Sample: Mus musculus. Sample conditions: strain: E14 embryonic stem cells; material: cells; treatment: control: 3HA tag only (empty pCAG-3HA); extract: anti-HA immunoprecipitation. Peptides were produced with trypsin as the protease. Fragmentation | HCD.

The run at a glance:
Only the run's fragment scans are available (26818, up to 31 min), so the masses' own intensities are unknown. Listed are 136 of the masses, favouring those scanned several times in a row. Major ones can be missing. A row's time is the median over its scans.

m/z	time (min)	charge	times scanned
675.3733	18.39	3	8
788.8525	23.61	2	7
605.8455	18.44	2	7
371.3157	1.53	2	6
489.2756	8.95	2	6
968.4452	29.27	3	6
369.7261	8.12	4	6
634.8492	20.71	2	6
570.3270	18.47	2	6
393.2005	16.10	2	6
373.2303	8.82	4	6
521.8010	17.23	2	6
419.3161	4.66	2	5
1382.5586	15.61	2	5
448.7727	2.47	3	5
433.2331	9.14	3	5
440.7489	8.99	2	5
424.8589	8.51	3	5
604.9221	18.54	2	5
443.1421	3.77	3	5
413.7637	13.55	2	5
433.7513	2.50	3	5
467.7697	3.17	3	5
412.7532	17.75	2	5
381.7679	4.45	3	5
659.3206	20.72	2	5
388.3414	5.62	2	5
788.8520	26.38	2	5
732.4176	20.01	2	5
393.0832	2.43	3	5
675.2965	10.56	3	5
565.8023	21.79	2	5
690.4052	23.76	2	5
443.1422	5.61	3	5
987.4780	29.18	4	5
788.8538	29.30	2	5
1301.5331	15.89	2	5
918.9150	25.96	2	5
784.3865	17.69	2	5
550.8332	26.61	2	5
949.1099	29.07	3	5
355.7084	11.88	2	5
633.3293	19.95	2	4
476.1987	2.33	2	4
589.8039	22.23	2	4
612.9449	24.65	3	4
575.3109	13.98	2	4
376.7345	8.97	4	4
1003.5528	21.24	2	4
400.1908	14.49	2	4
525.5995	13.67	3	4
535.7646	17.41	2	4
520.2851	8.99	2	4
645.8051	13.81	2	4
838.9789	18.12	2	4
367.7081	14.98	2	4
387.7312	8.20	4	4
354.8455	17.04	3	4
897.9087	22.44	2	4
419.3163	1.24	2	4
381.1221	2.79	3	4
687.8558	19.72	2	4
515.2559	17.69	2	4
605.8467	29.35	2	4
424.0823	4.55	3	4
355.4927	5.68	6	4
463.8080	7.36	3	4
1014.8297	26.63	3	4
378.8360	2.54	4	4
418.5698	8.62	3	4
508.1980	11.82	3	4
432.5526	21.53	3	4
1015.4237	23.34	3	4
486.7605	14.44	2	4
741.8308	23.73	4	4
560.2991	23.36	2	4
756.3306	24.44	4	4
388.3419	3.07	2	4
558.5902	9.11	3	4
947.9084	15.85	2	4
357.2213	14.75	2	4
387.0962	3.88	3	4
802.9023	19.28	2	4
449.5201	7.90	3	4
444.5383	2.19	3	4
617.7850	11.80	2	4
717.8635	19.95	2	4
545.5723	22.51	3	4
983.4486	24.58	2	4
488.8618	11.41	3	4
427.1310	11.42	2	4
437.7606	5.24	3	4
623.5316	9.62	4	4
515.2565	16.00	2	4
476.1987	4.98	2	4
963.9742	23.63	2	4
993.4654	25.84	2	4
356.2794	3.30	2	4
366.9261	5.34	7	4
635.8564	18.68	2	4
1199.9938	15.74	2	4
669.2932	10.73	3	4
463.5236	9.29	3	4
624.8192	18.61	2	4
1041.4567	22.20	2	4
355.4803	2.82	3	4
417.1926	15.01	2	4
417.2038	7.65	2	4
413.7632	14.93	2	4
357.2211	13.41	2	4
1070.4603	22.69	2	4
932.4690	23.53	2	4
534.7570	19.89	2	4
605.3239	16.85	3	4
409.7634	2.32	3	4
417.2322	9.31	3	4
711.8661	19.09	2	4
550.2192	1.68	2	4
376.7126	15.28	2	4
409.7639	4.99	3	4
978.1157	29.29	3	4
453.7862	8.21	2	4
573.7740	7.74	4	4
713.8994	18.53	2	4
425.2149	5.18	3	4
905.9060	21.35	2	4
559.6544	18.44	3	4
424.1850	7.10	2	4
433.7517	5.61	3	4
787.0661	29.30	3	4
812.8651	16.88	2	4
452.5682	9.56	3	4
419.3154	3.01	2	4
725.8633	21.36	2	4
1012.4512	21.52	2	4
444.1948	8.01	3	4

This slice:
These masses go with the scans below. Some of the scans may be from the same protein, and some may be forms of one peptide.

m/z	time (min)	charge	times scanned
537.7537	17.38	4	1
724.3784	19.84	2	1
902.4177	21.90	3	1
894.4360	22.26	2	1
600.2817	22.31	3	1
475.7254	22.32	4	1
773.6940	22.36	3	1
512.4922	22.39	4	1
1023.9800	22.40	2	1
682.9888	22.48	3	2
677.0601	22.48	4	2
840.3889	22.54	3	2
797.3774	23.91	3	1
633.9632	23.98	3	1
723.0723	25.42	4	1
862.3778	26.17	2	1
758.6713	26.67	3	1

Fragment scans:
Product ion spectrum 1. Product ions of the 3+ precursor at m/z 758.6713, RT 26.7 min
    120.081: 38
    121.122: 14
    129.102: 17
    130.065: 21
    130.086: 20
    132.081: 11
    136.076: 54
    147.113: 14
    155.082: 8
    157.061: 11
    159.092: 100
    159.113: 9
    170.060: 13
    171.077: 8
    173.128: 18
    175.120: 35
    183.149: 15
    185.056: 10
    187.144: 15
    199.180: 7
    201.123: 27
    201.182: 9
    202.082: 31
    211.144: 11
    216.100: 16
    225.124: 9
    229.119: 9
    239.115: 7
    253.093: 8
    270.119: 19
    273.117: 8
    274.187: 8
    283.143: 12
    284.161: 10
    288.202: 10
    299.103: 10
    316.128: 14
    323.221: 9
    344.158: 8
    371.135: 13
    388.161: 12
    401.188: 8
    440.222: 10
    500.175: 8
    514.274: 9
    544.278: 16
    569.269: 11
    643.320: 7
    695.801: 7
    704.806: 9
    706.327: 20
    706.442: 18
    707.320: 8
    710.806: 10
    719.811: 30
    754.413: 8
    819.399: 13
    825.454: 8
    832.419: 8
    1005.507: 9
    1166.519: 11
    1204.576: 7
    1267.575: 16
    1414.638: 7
Call: SNWEAGNTFTC[+58.0055]SVLHEGLHN
Match probability: 0.90
Interpreted peaks: immonium F at 120.08 | immonium W at 159.09 | b2-NH3 at 185.06 | b2 at 202.08 | y2-NH3 at 253.09 | y2 at 270.12 | internal GNT at 273.12 | internal AGNT at 344.16 | b3-NH3 at 371.14 | b3 at 388.16 | y4 at 440.22 | b4-NH3 at 500.18 | y5 at 569.27 | y6 at 706.33 | y7 at 819.40 | y9 at 1005.51 | y10 at 1166.52 | y11 at 1267.58 | y12 at 1414.64

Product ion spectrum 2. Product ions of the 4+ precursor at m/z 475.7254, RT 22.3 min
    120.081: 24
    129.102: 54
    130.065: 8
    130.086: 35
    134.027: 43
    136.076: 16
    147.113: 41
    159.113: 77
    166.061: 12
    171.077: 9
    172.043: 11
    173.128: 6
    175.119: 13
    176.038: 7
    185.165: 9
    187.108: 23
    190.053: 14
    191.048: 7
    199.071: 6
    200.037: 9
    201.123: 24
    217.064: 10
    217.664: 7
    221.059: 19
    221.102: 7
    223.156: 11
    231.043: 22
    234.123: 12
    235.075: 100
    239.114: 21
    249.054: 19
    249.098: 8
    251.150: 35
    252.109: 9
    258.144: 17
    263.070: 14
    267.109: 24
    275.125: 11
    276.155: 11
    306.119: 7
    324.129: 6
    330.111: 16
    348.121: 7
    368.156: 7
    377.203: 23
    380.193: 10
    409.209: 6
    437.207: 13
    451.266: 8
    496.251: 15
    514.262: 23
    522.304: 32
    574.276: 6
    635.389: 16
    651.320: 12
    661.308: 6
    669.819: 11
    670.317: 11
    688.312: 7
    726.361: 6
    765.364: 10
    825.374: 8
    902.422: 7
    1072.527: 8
Call: TC[+58.0055]SVLHEGLHNHHTEK
Match probability: 0.90
Interpreted peaks: y1-H2O at 129.10 | y1-NH3 at 130.09 | y1 at 147.11 | a2 at 235.08 | y2-H2O at 258.14 | b2 at 263.07 | y2 at 276.16 | internal HEG-H2O at 306.12 | internal HEG at 324.13 | internal C[+58.0055]SV-H2O at 330.11 | internal C[+58.0055]SV at 348.12 | internal HTE at 368.16 | y3 at 377.20 | internal LHE at 380.19 | y4-H2O at 496.25 | y4 at 514.26 | y5 at 651.32 | y11-NH3^2 at 661.31 | y11^2 at 669.82 | y11^2 M+1 at 670.32 | y12^2 at 726.36 | y6 at 765.36 | y7 at 902.42 | y9 at 1072.53

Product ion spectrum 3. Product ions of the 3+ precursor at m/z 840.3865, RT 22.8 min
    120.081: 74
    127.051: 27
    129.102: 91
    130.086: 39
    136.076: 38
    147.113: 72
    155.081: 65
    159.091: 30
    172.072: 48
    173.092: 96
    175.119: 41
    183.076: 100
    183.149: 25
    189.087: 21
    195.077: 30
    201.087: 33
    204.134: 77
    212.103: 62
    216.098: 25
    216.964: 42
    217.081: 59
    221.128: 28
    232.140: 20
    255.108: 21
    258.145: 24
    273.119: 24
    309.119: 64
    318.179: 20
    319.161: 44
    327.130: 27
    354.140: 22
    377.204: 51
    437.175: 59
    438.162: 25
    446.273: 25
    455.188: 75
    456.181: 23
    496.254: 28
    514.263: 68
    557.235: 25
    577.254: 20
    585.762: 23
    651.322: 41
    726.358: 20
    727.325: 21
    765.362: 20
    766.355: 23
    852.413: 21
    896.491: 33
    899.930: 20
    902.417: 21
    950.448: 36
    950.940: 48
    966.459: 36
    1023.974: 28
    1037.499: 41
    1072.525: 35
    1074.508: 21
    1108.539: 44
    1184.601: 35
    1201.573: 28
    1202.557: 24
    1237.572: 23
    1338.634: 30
Against scan 2, this peptide measures about 619.27 Da heavier. Shared peaks include scan 2's y1, y3, y4, y5, y6, y7, y9 and y12^2.
Call: EAGNTFTC[+58.0055]SVLHEGLHNHHTEK
Match probability: 0.90
Interpreted peaks: immonium F at 120.08 | y1-H2O at 129.10 | y1-NH3 at 130.09 | y1 at 147.11 | internal GN at 172.07 | a2 at 173.09 | b2-H2O at 183.08 | b2 at 201.09 | internal NT at 216.10 | internal GNT-H2O at 255.11 | y2-H2O at 258.15 | internal GNT at 273.12 | b4-H2O at 354.14 | y3 at 377.20 | b5-H2O at 455.19 | b5-NH3 at 456.18 | y4-H2O at 496.25 | y4 at 514.26 | y5 at 651.32 | y12^2 at 726.36 | y6 at 765.36 | y15^2 at 899.93 | y7 at 902.42 | y16^2 at 950.45 | y17^2 at 1023.97 | y9 at 1072.53 | y18^2 at 1074.51 | y10 at 1201.57 | y11 at 1338.63

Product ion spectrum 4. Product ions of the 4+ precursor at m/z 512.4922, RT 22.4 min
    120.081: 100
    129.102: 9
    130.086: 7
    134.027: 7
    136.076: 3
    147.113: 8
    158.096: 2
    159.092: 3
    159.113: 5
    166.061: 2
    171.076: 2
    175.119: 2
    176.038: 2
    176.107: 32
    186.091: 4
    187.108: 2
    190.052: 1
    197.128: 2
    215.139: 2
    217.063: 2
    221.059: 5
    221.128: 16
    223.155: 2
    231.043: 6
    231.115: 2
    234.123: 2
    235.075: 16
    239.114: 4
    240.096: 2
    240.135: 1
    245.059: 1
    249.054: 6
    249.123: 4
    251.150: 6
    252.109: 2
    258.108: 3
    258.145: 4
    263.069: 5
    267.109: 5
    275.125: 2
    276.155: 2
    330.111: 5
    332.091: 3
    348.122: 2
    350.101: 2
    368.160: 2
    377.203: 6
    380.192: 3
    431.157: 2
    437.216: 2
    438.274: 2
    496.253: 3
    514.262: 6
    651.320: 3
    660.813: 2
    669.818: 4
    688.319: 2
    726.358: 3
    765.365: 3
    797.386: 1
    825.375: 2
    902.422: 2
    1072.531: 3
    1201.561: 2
Compared with scan 2, the neutral mass is about 147.07 Da heavier. The peaks in common include scan 2's y3, y4, y5, y6, y7, y9, y11^2 and y12^2.
Call: FTC[+58.0055]SVLHEGLHNHHTEK
Match probability: 0.90
Interpreted peaks: immonium F at 120.08 | y1-H2O at 129.10 | y1-NH3 at 130.09 | y1 at 147.11 | internal SV-CO at 159.11 | internal SV at 187.11 | internal C[+58.0055]S-CO at 221.06 | a2 at 221.13 | internal LH-CO at 223.16 | internal C[+58.0055]S-H2O at 231.04 | b2-H2O at 231.12 | internal TC[+58.0055]-CO at 235.08 | internal HT at 239.11 | internal TC[+58.0055]-H2O at 245.06 | internal C[+58.0055]S at 249.05 | b2 at 249.12 | internal LH at 251.15 | internal HN at 252.11 | y2-H2O at 258.15 | internal TC[+58.0055] at 263.07 | internal HE at 267.11 | internal HH at 275.13 | y2 at 276.16 | internal C[+58.0055]SV-H2O at 330.11 | internal TC[+58.0055]S-H2O at 332.09 | internal C[+58.0055]SV at 348.12 | internal TC[+58.0055]S at 350.10 | y3 at 377.20 | internal LHE at 380.19 | internal LHEG at 437.22 | y4-H2O at 496.25 | y4 at 514.26 | y5 at 651.32 | y11-H2O^2 at 660.81 | y11^2 at 669.82 | y12^2 at 726.36 | y6 at 765.37 | y7 at 902.42 | y9 at 1072.53 | y10 at 1201.56

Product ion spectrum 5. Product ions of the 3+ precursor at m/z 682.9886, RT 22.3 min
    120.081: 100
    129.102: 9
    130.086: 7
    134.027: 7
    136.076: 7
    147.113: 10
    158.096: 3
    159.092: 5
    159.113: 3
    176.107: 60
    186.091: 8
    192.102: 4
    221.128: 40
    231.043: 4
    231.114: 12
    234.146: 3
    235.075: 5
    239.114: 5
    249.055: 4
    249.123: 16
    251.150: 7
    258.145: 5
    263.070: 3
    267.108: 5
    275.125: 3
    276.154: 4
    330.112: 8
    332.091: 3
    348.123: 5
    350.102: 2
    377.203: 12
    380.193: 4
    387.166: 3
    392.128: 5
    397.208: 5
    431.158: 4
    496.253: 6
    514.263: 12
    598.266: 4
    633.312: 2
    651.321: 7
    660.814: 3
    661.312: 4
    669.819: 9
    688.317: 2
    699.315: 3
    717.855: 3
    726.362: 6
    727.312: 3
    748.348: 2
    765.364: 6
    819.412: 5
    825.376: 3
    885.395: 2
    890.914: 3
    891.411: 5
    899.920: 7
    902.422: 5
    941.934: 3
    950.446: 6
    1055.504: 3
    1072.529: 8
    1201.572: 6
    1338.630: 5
Same neutral mass as scan 4, in a different charge state and at about the same time. Recurring here: scan 4's y4, y5, y6, y7, y9, y10, y11^2 and y12^2.
Call: FTC[+58.0055]SVLHEGLHNHHTEK
Match probability: 0.90
Interpreted peaks: immonium F at 120.08 | y1-H2O at 129.10 | y1-NH3 at 130.09 | y1 at 147.11 | a2 at 221.13 | internal C[+58.0055]S-H2O at 231.04 | b2-H2O at 231.11 | internal TC[+58.0055]-CO at 235.08 | internal HT at 239.11 | internal C[+58.0055]S at 249.06 | b2 at 249.12 | internal LH at 251.15 | y2-H2O at 258.15 | internal TC[+58.0055] at 263.07 | internal HE at 267.11 | internal HH at 275.13 | y2 at 276.15 | internal C[+58.0055]SV-H2O at 330.11 | internal TC[+58.0055]S-H2O at 332.09 | internal C[+58.0055]SV at 348.12 | internal TC[+58.0055]S at 350.10 | y3 at 377.20 | internal LHE at 380.19 | b3-H2O at 392.13 | y4-H2O at 496.25 | y4 at 514.26 | y5-H2O at 633.31 | y5 at 651.32 | y11-H2O^2 at 660.81 | y11-H2O^2 M+1 at 661.31 | y11^2 at 669.82 | y12^2 at 726.36 | y6 at 765.36 | y14^2 at 819.41 | y7-NH3 at 885.40 | y15-H2O^2 at 890.91 | y15-NH3^2 at 891.41 | y15^2 at 899.92 | y7 at 902.42 | y16^2 at 950.45 | y9-NH3 at 1055.50 | y9 at 1072.53 | y10 at 1201.57 | y11 at 1338.63

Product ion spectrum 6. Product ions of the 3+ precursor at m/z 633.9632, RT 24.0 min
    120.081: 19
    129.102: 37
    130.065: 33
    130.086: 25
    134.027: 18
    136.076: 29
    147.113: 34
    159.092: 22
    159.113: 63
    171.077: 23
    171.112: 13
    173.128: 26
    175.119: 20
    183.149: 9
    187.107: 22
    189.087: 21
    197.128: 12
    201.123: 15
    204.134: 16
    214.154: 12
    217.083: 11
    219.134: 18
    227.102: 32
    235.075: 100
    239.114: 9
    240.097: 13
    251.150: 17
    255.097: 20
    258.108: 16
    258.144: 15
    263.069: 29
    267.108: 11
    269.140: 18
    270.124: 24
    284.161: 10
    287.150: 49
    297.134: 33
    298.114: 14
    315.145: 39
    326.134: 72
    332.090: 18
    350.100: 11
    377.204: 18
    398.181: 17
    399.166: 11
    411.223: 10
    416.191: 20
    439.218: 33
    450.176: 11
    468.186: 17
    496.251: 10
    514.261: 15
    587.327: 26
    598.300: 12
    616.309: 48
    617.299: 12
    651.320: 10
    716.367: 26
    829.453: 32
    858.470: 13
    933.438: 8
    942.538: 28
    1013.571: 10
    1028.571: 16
Same neutral mass as scan 2, at another charge, but 2 min later. Recurring here: that scan's b2, y1, y3, y4 and y5.
Call: TC[+58.0055]SVLHEGLHNHHTEK
Match probability: 0.90
Interpreted peaks: y1-H2O at 129.10 | y1-NH3 at 130.09 | y1 at 147.11 | a2 at 235.08 | y2-H2O at 258.14 | b2 at 263.07 | b3-H2O at 332.09 | b3 at 350.10 | y3 at 377.20 | y4-H2O at 496.25 | y4 at 514.26 | y5 at 651.32

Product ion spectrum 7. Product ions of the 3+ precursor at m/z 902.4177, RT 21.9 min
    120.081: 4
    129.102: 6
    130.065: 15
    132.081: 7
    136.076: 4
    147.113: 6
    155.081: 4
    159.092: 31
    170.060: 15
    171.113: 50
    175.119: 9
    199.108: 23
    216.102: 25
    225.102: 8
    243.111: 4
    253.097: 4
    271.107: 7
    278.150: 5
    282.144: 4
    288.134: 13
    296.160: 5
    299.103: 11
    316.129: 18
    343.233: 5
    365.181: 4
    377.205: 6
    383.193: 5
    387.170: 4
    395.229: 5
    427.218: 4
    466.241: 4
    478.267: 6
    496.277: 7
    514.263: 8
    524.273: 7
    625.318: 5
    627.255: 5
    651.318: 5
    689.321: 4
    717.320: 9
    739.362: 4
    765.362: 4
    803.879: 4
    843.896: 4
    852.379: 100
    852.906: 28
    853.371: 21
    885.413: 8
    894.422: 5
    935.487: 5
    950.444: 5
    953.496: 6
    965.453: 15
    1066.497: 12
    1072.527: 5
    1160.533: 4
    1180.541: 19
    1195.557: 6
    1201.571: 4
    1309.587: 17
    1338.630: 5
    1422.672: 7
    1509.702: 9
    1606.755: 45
Compared with scan 3, the neutral mass is about 186.09 Da heavier. Shared peaks include scan 3's y3, y4, y5, y6, y9, y10, y11 and y16^2.
Call: WEAGNTFTC[+58.0055]SVLHEGLHNHHTEK
Match probability: 0.90
Interpreted peaks: immonium F at 120.08 | y1-H2O at 129.10 | y1 at 147.11 | immonium W at 159.09 | a2 at 288.13 | b2 at 316.13 | y3 at 377.21 | b3 at 387.17 | y4 at 514.26 | y5 at 651.32 | y6 at 765.36 | y16^2 at 950.44 | y9 at 1072.53 | y21^2 at 1195.56 | y10 at 1201.57 | y11 at 1338.63

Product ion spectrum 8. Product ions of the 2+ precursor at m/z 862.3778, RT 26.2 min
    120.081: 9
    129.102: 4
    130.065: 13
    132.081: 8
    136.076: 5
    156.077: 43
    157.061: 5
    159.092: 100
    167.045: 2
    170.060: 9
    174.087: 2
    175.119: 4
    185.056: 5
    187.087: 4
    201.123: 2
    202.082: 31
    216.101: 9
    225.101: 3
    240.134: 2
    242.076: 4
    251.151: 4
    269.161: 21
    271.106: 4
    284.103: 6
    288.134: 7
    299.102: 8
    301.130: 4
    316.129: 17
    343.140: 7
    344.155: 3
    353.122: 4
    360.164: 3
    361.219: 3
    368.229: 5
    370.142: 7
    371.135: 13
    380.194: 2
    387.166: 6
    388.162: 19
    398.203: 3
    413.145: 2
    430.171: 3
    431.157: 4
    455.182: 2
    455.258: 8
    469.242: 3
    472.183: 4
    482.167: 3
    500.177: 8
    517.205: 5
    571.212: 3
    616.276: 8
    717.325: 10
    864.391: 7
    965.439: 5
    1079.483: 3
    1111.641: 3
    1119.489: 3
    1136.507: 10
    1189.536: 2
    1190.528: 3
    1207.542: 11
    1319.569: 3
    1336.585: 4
Compared with scan 1, this peptide measures about 550.25 Da lighter. Shared peaks include scan 1's b2 and b3. Shifted by that mass: that scan's y6 to 156.08 (y1 here), y9 to 455.26 (y4 here), y10 to 616.28 (y5 here), y11 to 717.33 (y6 here), y12 to 864.39 (y7 here).
Call: SNWEAGNTFTC[+58.0055]SVLH
Match probability: 0.90
Interpreted peaks: immonium F at 120.08 | y1 at 156.08 | immonium W at 159.09 | a2 at 174.09 | b2-NH3 at 185.06 | b2 at 202.08 | y2-H2O at 251.15 | y2 at 269.16 | internal WE-CO at 288.13 | internal NW at 301.13 | internal WE at 316.13 | internal AGNT at 344.16 | a3 at 360.16 | y3 at 368.23 | b3-NH3 at 371.14 | internal WEA at 387.17 | b3 at 388.16 | internal NWE at 430.17 | y4 at 455.26 | b4-NH3 at 500.18 | b4 at 517.21 | b5-NH3 at 571.21 | y5 at 616.28 | y6 at 717.33 | y7 at 864.39 | y8 at 965.44 | y9 at 1079.48 | y10 at 1136.51 | y11-H2O at 1189.54 | y11 at 1207.54 | y12-NH3 at 1319.57 | y12 at 1336.59

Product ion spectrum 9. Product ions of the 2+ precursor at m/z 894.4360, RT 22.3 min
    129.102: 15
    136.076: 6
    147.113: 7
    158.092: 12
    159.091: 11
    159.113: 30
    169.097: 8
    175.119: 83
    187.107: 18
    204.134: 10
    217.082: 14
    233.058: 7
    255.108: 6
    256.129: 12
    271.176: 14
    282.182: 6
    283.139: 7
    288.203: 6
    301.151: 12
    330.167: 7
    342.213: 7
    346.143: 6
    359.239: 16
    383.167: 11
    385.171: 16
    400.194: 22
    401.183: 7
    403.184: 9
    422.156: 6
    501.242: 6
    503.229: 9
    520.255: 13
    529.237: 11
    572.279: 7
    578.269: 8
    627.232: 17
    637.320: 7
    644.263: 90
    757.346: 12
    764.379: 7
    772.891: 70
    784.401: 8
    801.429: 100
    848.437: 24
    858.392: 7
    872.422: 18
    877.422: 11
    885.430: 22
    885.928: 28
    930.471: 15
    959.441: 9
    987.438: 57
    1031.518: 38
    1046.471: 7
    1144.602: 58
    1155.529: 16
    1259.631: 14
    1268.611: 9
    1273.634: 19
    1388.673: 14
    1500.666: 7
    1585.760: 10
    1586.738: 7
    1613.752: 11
Call: AGDREDITEPAIC[+58.0055]ALR
Match probability: 0.90
Interpreted peaks: y1-NH3 at 158.09 | internal PA at 169.10 | y1 at 175.12 | internal C[+58.0055]A at 233.06 | y2-NH3 at 271.18 | internal PAI at 282.18 | y2 at 288.20 | internal DIT at 330.17 | y3-NH3 at 342.21 | internal AIC[+58.0055] at 346.14 | y3 at 359.24 | b4-NH3 at 383.17 | b4 at 400.19 | a5 at 501.24 | y4-NH3 at 503.23 | y4 at 520.26 | b5 at 529.24 | b11^2 at 578.27 | b6-NH3 at 627.23 | b6 at 644.26 | b7 at 757.35 | y13-NH3^2 at 764.38 | y13^2 at 772.89 | y7-NH3 at 784.40 | y7 at 801.43 | b8 at 858.39 | prec-H2O^2 at 885.43 | prec-NH3^2 at 885.93 | y8 at 930.47 | a9 at 959.44 | b9 at 987.44 | y9 at 1031.52 | y10 at 1144.60 | b11 at 1155.53 | y11 at 1259.63 | b12 at 1268.61 | y12 at 1388.67 | b14 at 1500.67 | a15 at 1585.76 | b15 at 1613.75

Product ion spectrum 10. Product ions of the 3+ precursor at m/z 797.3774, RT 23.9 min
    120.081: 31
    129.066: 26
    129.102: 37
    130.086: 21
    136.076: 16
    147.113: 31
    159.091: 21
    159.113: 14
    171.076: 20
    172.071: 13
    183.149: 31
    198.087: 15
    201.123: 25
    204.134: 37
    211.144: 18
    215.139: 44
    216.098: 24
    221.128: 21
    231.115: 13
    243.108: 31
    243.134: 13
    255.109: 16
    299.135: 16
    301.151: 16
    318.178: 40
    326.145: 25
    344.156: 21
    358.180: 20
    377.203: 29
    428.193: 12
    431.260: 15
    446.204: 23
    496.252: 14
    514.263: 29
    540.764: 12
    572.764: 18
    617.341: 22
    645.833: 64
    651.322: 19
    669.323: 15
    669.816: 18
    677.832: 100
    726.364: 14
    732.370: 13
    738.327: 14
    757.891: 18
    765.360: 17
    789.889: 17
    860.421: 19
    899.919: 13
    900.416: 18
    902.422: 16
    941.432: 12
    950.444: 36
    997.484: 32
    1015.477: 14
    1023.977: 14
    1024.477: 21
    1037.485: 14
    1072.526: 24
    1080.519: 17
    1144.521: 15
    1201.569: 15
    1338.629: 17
Compared with scan 3, the neutral mass is about 129.03 Da lighter. Recurring here: scan 3's y7, y9, y10, y11, y12^2, y15^2, y16^2 and y17^2.
Call: AGNTFTC[+58.0055]SVLHEGLHNHHTEK
Match probability: 0.90
Interpreted peaks: immonium F at 120.08 | b2 at 129.07 | y1-H2O at 129.10 | y1-NH3 at 130.09 | y1 at 147.11 | b3 at 243.11 | b4-H2O at 326.15 | b4 at 344.16 | y3 at 377.20 | y4-H2O at 496.25 | y4 at 514.26 | y5 at 651.32 | y11^2 at 669.82 | y12^2 at 726.36 | y6 at 765.36 | y15^2 at 899.92 | y15^2 M+1 at 900.42 | y7 at 902.42 | y16-H2O^2 at 941.43 | y16^2 at 950.44 | y17^2 at 1023.98 | y17^2 M+1 at 1024.48 | y9 at 1072.53 | y10 at 1201.57 | y11 at 1338.63

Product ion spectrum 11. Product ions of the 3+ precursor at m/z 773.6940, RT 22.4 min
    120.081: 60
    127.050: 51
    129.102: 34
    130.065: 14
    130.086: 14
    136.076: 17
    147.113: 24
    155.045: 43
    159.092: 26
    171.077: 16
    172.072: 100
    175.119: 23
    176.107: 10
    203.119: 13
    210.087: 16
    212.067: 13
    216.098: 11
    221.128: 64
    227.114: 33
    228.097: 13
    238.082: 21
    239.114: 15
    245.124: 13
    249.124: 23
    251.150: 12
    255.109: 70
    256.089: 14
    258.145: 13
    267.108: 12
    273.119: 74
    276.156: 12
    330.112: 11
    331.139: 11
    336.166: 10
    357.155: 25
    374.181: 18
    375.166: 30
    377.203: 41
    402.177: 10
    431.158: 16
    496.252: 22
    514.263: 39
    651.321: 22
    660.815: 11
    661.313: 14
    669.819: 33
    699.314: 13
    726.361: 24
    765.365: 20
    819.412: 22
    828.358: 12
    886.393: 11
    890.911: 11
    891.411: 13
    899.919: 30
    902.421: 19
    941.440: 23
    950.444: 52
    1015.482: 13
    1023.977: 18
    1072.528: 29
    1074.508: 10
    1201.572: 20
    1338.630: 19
Against scan 10, this peptide measures about 71.05 Da lighter. Shared peaks include that scan's y9, y10, y11, y11^2, y12^2, y15^2, y16^2 and y17^2.
Call: GNTFTC[+58.0055]SVLHEGLHNHHTEK
Match probability: 0.90
Interpreted peaks: immonium F at 120.08 | y1-H2O at 129.10 | y1-NH3 at 130.09 | y1 at 147.11 | b2-NH3 at 155.05 | b2 at 172.07 | internal NT at 216.10 | internal HT at 239.11 | a3 at 245.12 | y4-NH3^2 at 249.12 | internal LH at 251.15 | b3-H2O at 255.11 | y2-H2O at 258.15 | internal HE at 267.11 | b3 at 273.12 | y2 at 276.16 | y6-H2O^2 at 374.18 | y3 at 377.20 | b4-H2O at 402.18 | y4-H2O at 496.25 | y4 at 514.26 | y5 at 651.32 | y11-H2O^2 at 660.82 | y11-H2O^2 M+1 at 661.31 | y11^2 at 669.82 | y12^2 at 726.36 | y6 at 765.37 | y14^2 at 819.41 | y15-H2O^2 at 890.91 | y15-NH3^2 at 891.41 | y15^2 at 899.92 | y7 at 902.42 | y16-H2O^2 at 941.44 | y16^2 at 950.44 | y17^2 at 1023.98 | y9 at 1072.53 | y18^2 at 1074.51 | y10 at 1201.57 | y11 at 1338.63

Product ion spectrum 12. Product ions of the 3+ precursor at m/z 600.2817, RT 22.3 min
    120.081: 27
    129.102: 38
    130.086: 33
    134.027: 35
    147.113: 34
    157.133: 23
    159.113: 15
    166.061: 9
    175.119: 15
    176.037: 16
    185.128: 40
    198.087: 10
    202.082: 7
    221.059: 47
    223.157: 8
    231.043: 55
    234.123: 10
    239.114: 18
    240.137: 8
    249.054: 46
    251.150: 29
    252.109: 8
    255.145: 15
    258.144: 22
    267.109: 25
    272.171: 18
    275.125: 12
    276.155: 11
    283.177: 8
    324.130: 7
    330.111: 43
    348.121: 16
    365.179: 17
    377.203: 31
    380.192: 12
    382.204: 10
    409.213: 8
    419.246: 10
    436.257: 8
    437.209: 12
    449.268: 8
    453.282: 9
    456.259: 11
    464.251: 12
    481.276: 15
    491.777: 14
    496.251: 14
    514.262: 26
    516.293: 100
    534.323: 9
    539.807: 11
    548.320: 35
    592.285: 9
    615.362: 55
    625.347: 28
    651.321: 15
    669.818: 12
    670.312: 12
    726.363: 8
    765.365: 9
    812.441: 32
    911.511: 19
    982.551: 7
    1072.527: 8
Relative to scan 6, this peptide measures about 101.04 Da lighter. The peaks in common include that scan's y1, y3, y4 and y5. Moved by the same mass: scan 6's b3 to 249.05 (b2 here).
Call: C[+58.0055]SVLHEGLHNHHTEK
Match probability: 0.90
Interpreted peaks: y1-H2O at 129.10 | y1-NH3 at 130.09 | a1 at 134.03 | y1 at 147.11 | a2 at 221.06 | b2-H2O at 231.04 | b2 at 249.05 | y2-H2O at 258.14 | y2 at 276.16 | internal HEG at 324.13 | b3-H2O at 330.11 | b3 at 348.12 | y3 at 377.20 | internal LHE at 380.19 | y4-H2O at 496.25 | y4 at 514.26 | y10-H2O^2 at 592.29 | y5 at 651.32 | y11^2 at 669.82 | y12^2 at 726.36 | y6 at 765.37 | y9 at 1072.53

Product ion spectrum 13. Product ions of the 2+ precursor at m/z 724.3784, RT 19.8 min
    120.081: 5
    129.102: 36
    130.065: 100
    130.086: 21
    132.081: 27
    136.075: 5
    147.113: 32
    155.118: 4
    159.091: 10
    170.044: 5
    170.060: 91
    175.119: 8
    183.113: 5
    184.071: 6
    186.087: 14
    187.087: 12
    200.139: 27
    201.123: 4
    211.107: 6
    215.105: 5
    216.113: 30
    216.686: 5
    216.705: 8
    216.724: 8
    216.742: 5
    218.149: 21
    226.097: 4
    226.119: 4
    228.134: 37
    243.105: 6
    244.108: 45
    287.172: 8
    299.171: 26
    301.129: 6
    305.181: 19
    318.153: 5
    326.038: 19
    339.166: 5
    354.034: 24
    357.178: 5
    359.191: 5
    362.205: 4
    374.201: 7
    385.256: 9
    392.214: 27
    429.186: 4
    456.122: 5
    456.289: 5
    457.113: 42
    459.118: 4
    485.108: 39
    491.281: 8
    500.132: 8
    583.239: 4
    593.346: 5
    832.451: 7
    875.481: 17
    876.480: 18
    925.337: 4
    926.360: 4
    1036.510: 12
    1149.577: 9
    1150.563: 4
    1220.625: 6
Call: NLALC[+58.0055]PANHAPLR
Match probability: 0.90
Interpreted peaks: y1 at 175.12 | a2 at 200.14 | b2-NH3 at 211.11 | b2 at 228.13 | b3 at 299.17 | y3 at 385.26 | y4 at 456.29 | y5 at 593.35 | y8 at 875.48 | y8 M+1 at 876.48 | y9 at 1036.51 | y10 at 1149.58 | y11 at 1220.63

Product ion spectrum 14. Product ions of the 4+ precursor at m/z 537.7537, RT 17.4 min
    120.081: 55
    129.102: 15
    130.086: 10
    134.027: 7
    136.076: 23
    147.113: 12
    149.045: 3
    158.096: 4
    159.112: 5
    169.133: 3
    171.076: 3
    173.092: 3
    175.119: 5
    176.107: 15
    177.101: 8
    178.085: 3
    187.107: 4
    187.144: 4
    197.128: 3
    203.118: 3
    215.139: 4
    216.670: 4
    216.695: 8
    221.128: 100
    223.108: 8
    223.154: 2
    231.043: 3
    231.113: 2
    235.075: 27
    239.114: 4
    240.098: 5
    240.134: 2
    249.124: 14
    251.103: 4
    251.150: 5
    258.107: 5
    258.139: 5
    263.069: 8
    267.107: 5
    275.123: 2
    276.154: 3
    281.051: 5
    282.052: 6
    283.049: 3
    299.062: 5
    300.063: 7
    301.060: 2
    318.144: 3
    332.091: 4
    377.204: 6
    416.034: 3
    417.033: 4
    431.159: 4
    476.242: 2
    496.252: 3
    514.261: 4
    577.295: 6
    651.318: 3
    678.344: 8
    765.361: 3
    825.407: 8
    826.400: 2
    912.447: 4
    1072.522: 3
Compared with scan 5, the neutral mass is about 101.04 Da heavier. The peaks in common include scan 5's y1, y2, y3, y4, y5, y6 and y9.
Call: TFTC[+58.0055]SVLHEGLHNHHTEK
Match probability: 0.90
Interpreted peaks: immonium F at 120.08 | y1-H2O at 129.10 | y1-NH3 at 130.09 | y1 at 147.11 | internal SV-CO at 159.11 | internal SV at 187.11 | a2 at 221.13 | internal LH-CO at 223.15 | b2-H2O at 231.11 | internal TC[+58.0055]-CO at 235.08 | internal HT at 239.11 | b2 at 249.12 | internal LH at 251.15 | internal TC[+58.0055] at 263.07 | internal HE at 267.11 | internal HH at 275.12 | y2 at 276.15 | y3 at 377.20 | y4-H2O at 496.25 | y4 at 514.26 | y5 at 651.32 | y6 at 765.36 | y9 at 1072.52

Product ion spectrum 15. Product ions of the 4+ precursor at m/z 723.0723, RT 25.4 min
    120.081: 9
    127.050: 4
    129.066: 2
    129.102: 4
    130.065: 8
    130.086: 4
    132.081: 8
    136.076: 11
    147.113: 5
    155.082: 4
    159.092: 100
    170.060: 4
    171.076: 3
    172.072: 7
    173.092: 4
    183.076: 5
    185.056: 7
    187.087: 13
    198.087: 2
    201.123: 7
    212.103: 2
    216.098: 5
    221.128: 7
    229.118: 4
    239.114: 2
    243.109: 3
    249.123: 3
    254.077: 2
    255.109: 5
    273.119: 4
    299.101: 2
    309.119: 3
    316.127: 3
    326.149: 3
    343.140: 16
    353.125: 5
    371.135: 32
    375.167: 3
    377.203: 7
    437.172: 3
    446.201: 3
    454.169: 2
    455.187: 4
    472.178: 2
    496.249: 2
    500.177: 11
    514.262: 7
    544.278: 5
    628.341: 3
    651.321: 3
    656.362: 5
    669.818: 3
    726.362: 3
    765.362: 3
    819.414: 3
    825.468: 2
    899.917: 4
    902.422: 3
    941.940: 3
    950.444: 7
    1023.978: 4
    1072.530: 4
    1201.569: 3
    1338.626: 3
Call: SN[-17.0265]WEAGNTFTC[+58.0055]SVLHEGLHNHHTEK
Match probability: 0.40
Other candidates: something unlisted - 0.60
Interpreted peaks: immonium F at 120.08 | internal AG at 129.07 | y1-H2O at 129.10 | y1-NH3 at 130.09 | y1 at 147.11 | immonium W at 159.09 | internal GN at 172.07 | b2 at 185.06 | internal NT-H2O at 198.09 | internal NT at 216.10 | internal HT at 239.11 | internal AGN at 243.11 | y4-NH3^2 at 249.12 | internal GNT-H2O at 255.11 | internal GNT at 273.12 | internal WE at 316.13 | a3 at 343.14 | b3-H2O at 353.13 | b3 at 371.14 | y3 at 377.20 | y4-H2O at 496.25 | b4 at 500.18 | y4 at 514.26 | y5 at 651.32 | y11^2 at 669.82 | y12^2 at 726.36 | y6 at 765.36 | y14^2 at 819.41 | y15^2 at 899.92 | y7 at 902.42 | y16^2 at 950.44 | y17^2 at 1023.98 | y9 at 1072.53 | y10 at 1201.57 | y11 at 1338.63

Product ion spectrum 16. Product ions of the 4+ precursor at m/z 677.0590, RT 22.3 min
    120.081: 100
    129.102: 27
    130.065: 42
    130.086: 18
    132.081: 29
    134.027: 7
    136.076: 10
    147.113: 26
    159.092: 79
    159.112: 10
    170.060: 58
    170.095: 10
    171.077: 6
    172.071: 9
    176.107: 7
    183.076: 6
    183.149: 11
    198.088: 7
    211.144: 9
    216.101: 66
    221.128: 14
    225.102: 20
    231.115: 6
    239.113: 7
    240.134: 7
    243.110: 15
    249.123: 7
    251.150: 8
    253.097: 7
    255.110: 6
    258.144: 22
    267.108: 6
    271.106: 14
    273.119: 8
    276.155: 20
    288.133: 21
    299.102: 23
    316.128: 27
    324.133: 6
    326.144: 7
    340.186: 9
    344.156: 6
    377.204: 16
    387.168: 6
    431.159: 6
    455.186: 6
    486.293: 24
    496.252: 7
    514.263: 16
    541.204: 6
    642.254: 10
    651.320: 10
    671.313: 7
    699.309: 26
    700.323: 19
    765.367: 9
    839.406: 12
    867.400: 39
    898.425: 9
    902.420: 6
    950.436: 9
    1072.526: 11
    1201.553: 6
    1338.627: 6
Same neutral mass as scan 7, in a different charge state and at about the same time. Shared peaks include scan 7's y1, y3, y4, y5, y6, y9, y11 and y16^2.
Call: WEAGNTFTC[+58.0055]SVLHEGLHNHHTEK
Match probability: 0.90
Interpreted peaks: immonium F at 120.08 | y1-H2O at 129.10 | y1-NH3 at 130.09 | y1 at 147.11 | immonium W at 159.09 | internal GN at 172.07 | internal HT at 239.11 | internal AGN at 243.11 | y4-NH3^2 at 249.12 | internal LH at 251.15 | internal GNT-H2O at 255.11 | y2-H2O at 258.14 | internal HE at 267.11 | internal GNT at 273.12 | y2 at 276.16 | a2 at 288.13 | b2 at 316.13 | internal AGNT at 344.16 | y3 at 377.20 | b3 at 387.17 | y4-H2O at 496.25 | y4 at 514.26 | b5-NH3 at 541.20 | b6-NH3 at 642.25 | y5 at 651.32 | y6 at 765.37 | y7 at 902.42 | y16^2 at 950.44 | y9 at 1072.53 | y11 at 1338.63

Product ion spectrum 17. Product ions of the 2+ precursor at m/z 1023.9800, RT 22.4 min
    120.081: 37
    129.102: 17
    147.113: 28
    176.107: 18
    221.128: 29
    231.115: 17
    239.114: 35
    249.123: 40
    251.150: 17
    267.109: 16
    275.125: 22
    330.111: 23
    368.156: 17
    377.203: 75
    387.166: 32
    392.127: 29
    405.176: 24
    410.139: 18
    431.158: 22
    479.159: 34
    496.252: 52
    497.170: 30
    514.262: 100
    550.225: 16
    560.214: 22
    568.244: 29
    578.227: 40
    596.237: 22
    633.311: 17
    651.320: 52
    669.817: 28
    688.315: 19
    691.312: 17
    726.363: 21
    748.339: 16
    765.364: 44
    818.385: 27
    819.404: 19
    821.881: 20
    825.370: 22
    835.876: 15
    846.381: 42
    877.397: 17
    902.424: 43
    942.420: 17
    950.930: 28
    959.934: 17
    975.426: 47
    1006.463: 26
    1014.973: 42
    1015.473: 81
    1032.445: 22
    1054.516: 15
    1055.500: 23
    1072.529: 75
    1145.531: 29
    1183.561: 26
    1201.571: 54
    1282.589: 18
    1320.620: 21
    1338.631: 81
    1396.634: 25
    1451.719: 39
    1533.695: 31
The same neutral mass as scan 5, at another charge and at about the same time. The peaks in common include that scan's y6, y7, y9, y10, y11, y11^2, y12^2 and y14^2.
Call: FTC[+58.0055]SVLHEGLHNHHTEK
Match probability: 0.90
Interpreted peaks: immonium F at 120.08 | y1-H2O at 129.10 | y1 at 147.11 | a2 at 221.13 | b2-H2O at 231.12 | internal HT at 239.11 | b2 at 249.12 | internal LH at 251.15 | internal HE at 267.11 | internal HH at 275.13 | internal HTE at 368.16 | y3 at 377.20 | b3-H2O at 392.13 | b3 at 410.14 | b4-H2O at 479.16 | y4-H2O at 496.25 | b4 at 497.17 | y4 at 514.26 | a5 at 568.24 | b5-H2O at 578.23 | b5 at 596.24 | y5-H2O at 633.31 | y5 at 651.32 | y11^2 at 669.82 | b6-H2O at 691.31 | y12^2 at 726.36 | y6-NH3 at 748.34 | y6 at 765.36 | a7 at 818.39 | y14^2 at 819.40 | b14^2 at 835.88 | b7 at 846.38 | b15-H2O^2 at 877.40 | y7 at 902.42 | b16^2 at 950.93 | b8 at 975.43 | prec-H2O^2 at 1014.97 | prec-NH3^2 at 1015.47 | b9 at 1032.45 | y9-H2O at 1054.52 | y9-NH3 at 1055.50 | y9 at 1072.53 | b10 at 1145.53 | y10-H2O at 1183.56 | y10 at 1201.57 | b11 at 1282.59 | y11-H2O at 1320.62 | y11 at 1338.63 | b12 at 1396.63 | y12 at 1451.72 | b13 at 1533.70

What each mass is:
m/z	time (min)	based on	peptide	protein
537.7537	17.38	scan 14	TFTC[+58.0055]SVLHEGLHNHHTEK	Ighg1
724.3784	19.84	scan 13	NLALC[+58.0055]PANHAPLR	Ctnnb1
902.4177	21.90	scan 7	WEAGNTFTC[+58.0055]SVLHEGLHNHHTEK	Ighg1
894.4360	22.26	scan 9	AGDREDITEPAIC[+58.0055]ALR	Ctnnb1
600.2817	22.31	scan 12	C[+58.0055]SVLHEGLHNHHTEK	Ighg1
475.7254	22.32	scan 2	TC[+58.0055]SVLHEGLHNHHTEK	Ighg1
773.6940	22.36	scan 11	GNTFTC[+58.0055]SVLHEGLHNHHTEK	Ighg1
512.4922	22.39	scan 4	FTC[+58.0055]SVLHEGLHNHHTEK	Ighg1
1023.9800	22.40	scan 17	FTC[+58.0055]SVLHEGLHNHHTEK	Ighg1
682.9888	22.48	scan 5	FTC[+58.0055]SVLHEGLHNHHTEK	Ighg1
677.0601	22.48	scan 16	WEAGNTFTC[+58.0055]SVLHEGLHNHHTEK	Ighg1
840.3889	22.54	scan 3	EAGNTFTC[+58.0055]SVLHEGLHNHHTEK	Ighg1
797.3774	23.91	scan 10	AGNTFTC[+58.0055]SVLHEGLHNHHTEK	Ighg1
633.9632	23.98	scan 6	TC[+58.0055]SVLHEGLHNHHTEK	Ighg1
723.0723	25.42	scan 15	SN[-17.0265]WEAGNTFTC[+58.0055]SVLHEGLHNHHTEK (only a guess)	Ighg1, if the peptide is right
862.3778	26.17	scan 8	SNWEAGNTFTC[+58.0055]SVLH	Ighg1
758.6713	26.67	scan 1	SNWEAGNTFTC[+58.0055]SVLHEGLHN	Ighg1

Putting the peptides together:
- Scans 1, 2, 3, 4, 5, 6, 7, 8, 10, 11, 12, 14, 16 and 17: 10 peptides of Ig gamma-1 chain C region secreted form (Ighg1, P01868). These scans cover residues 292-316 of its 324 residues. Scan 15 may belong here too.
- Scans 9 and 13: 2 peptides of Catenin beta-1 (Ctnnb1, Q02248). These scans cover residues 454-469 and 516-528 of its 781 residues.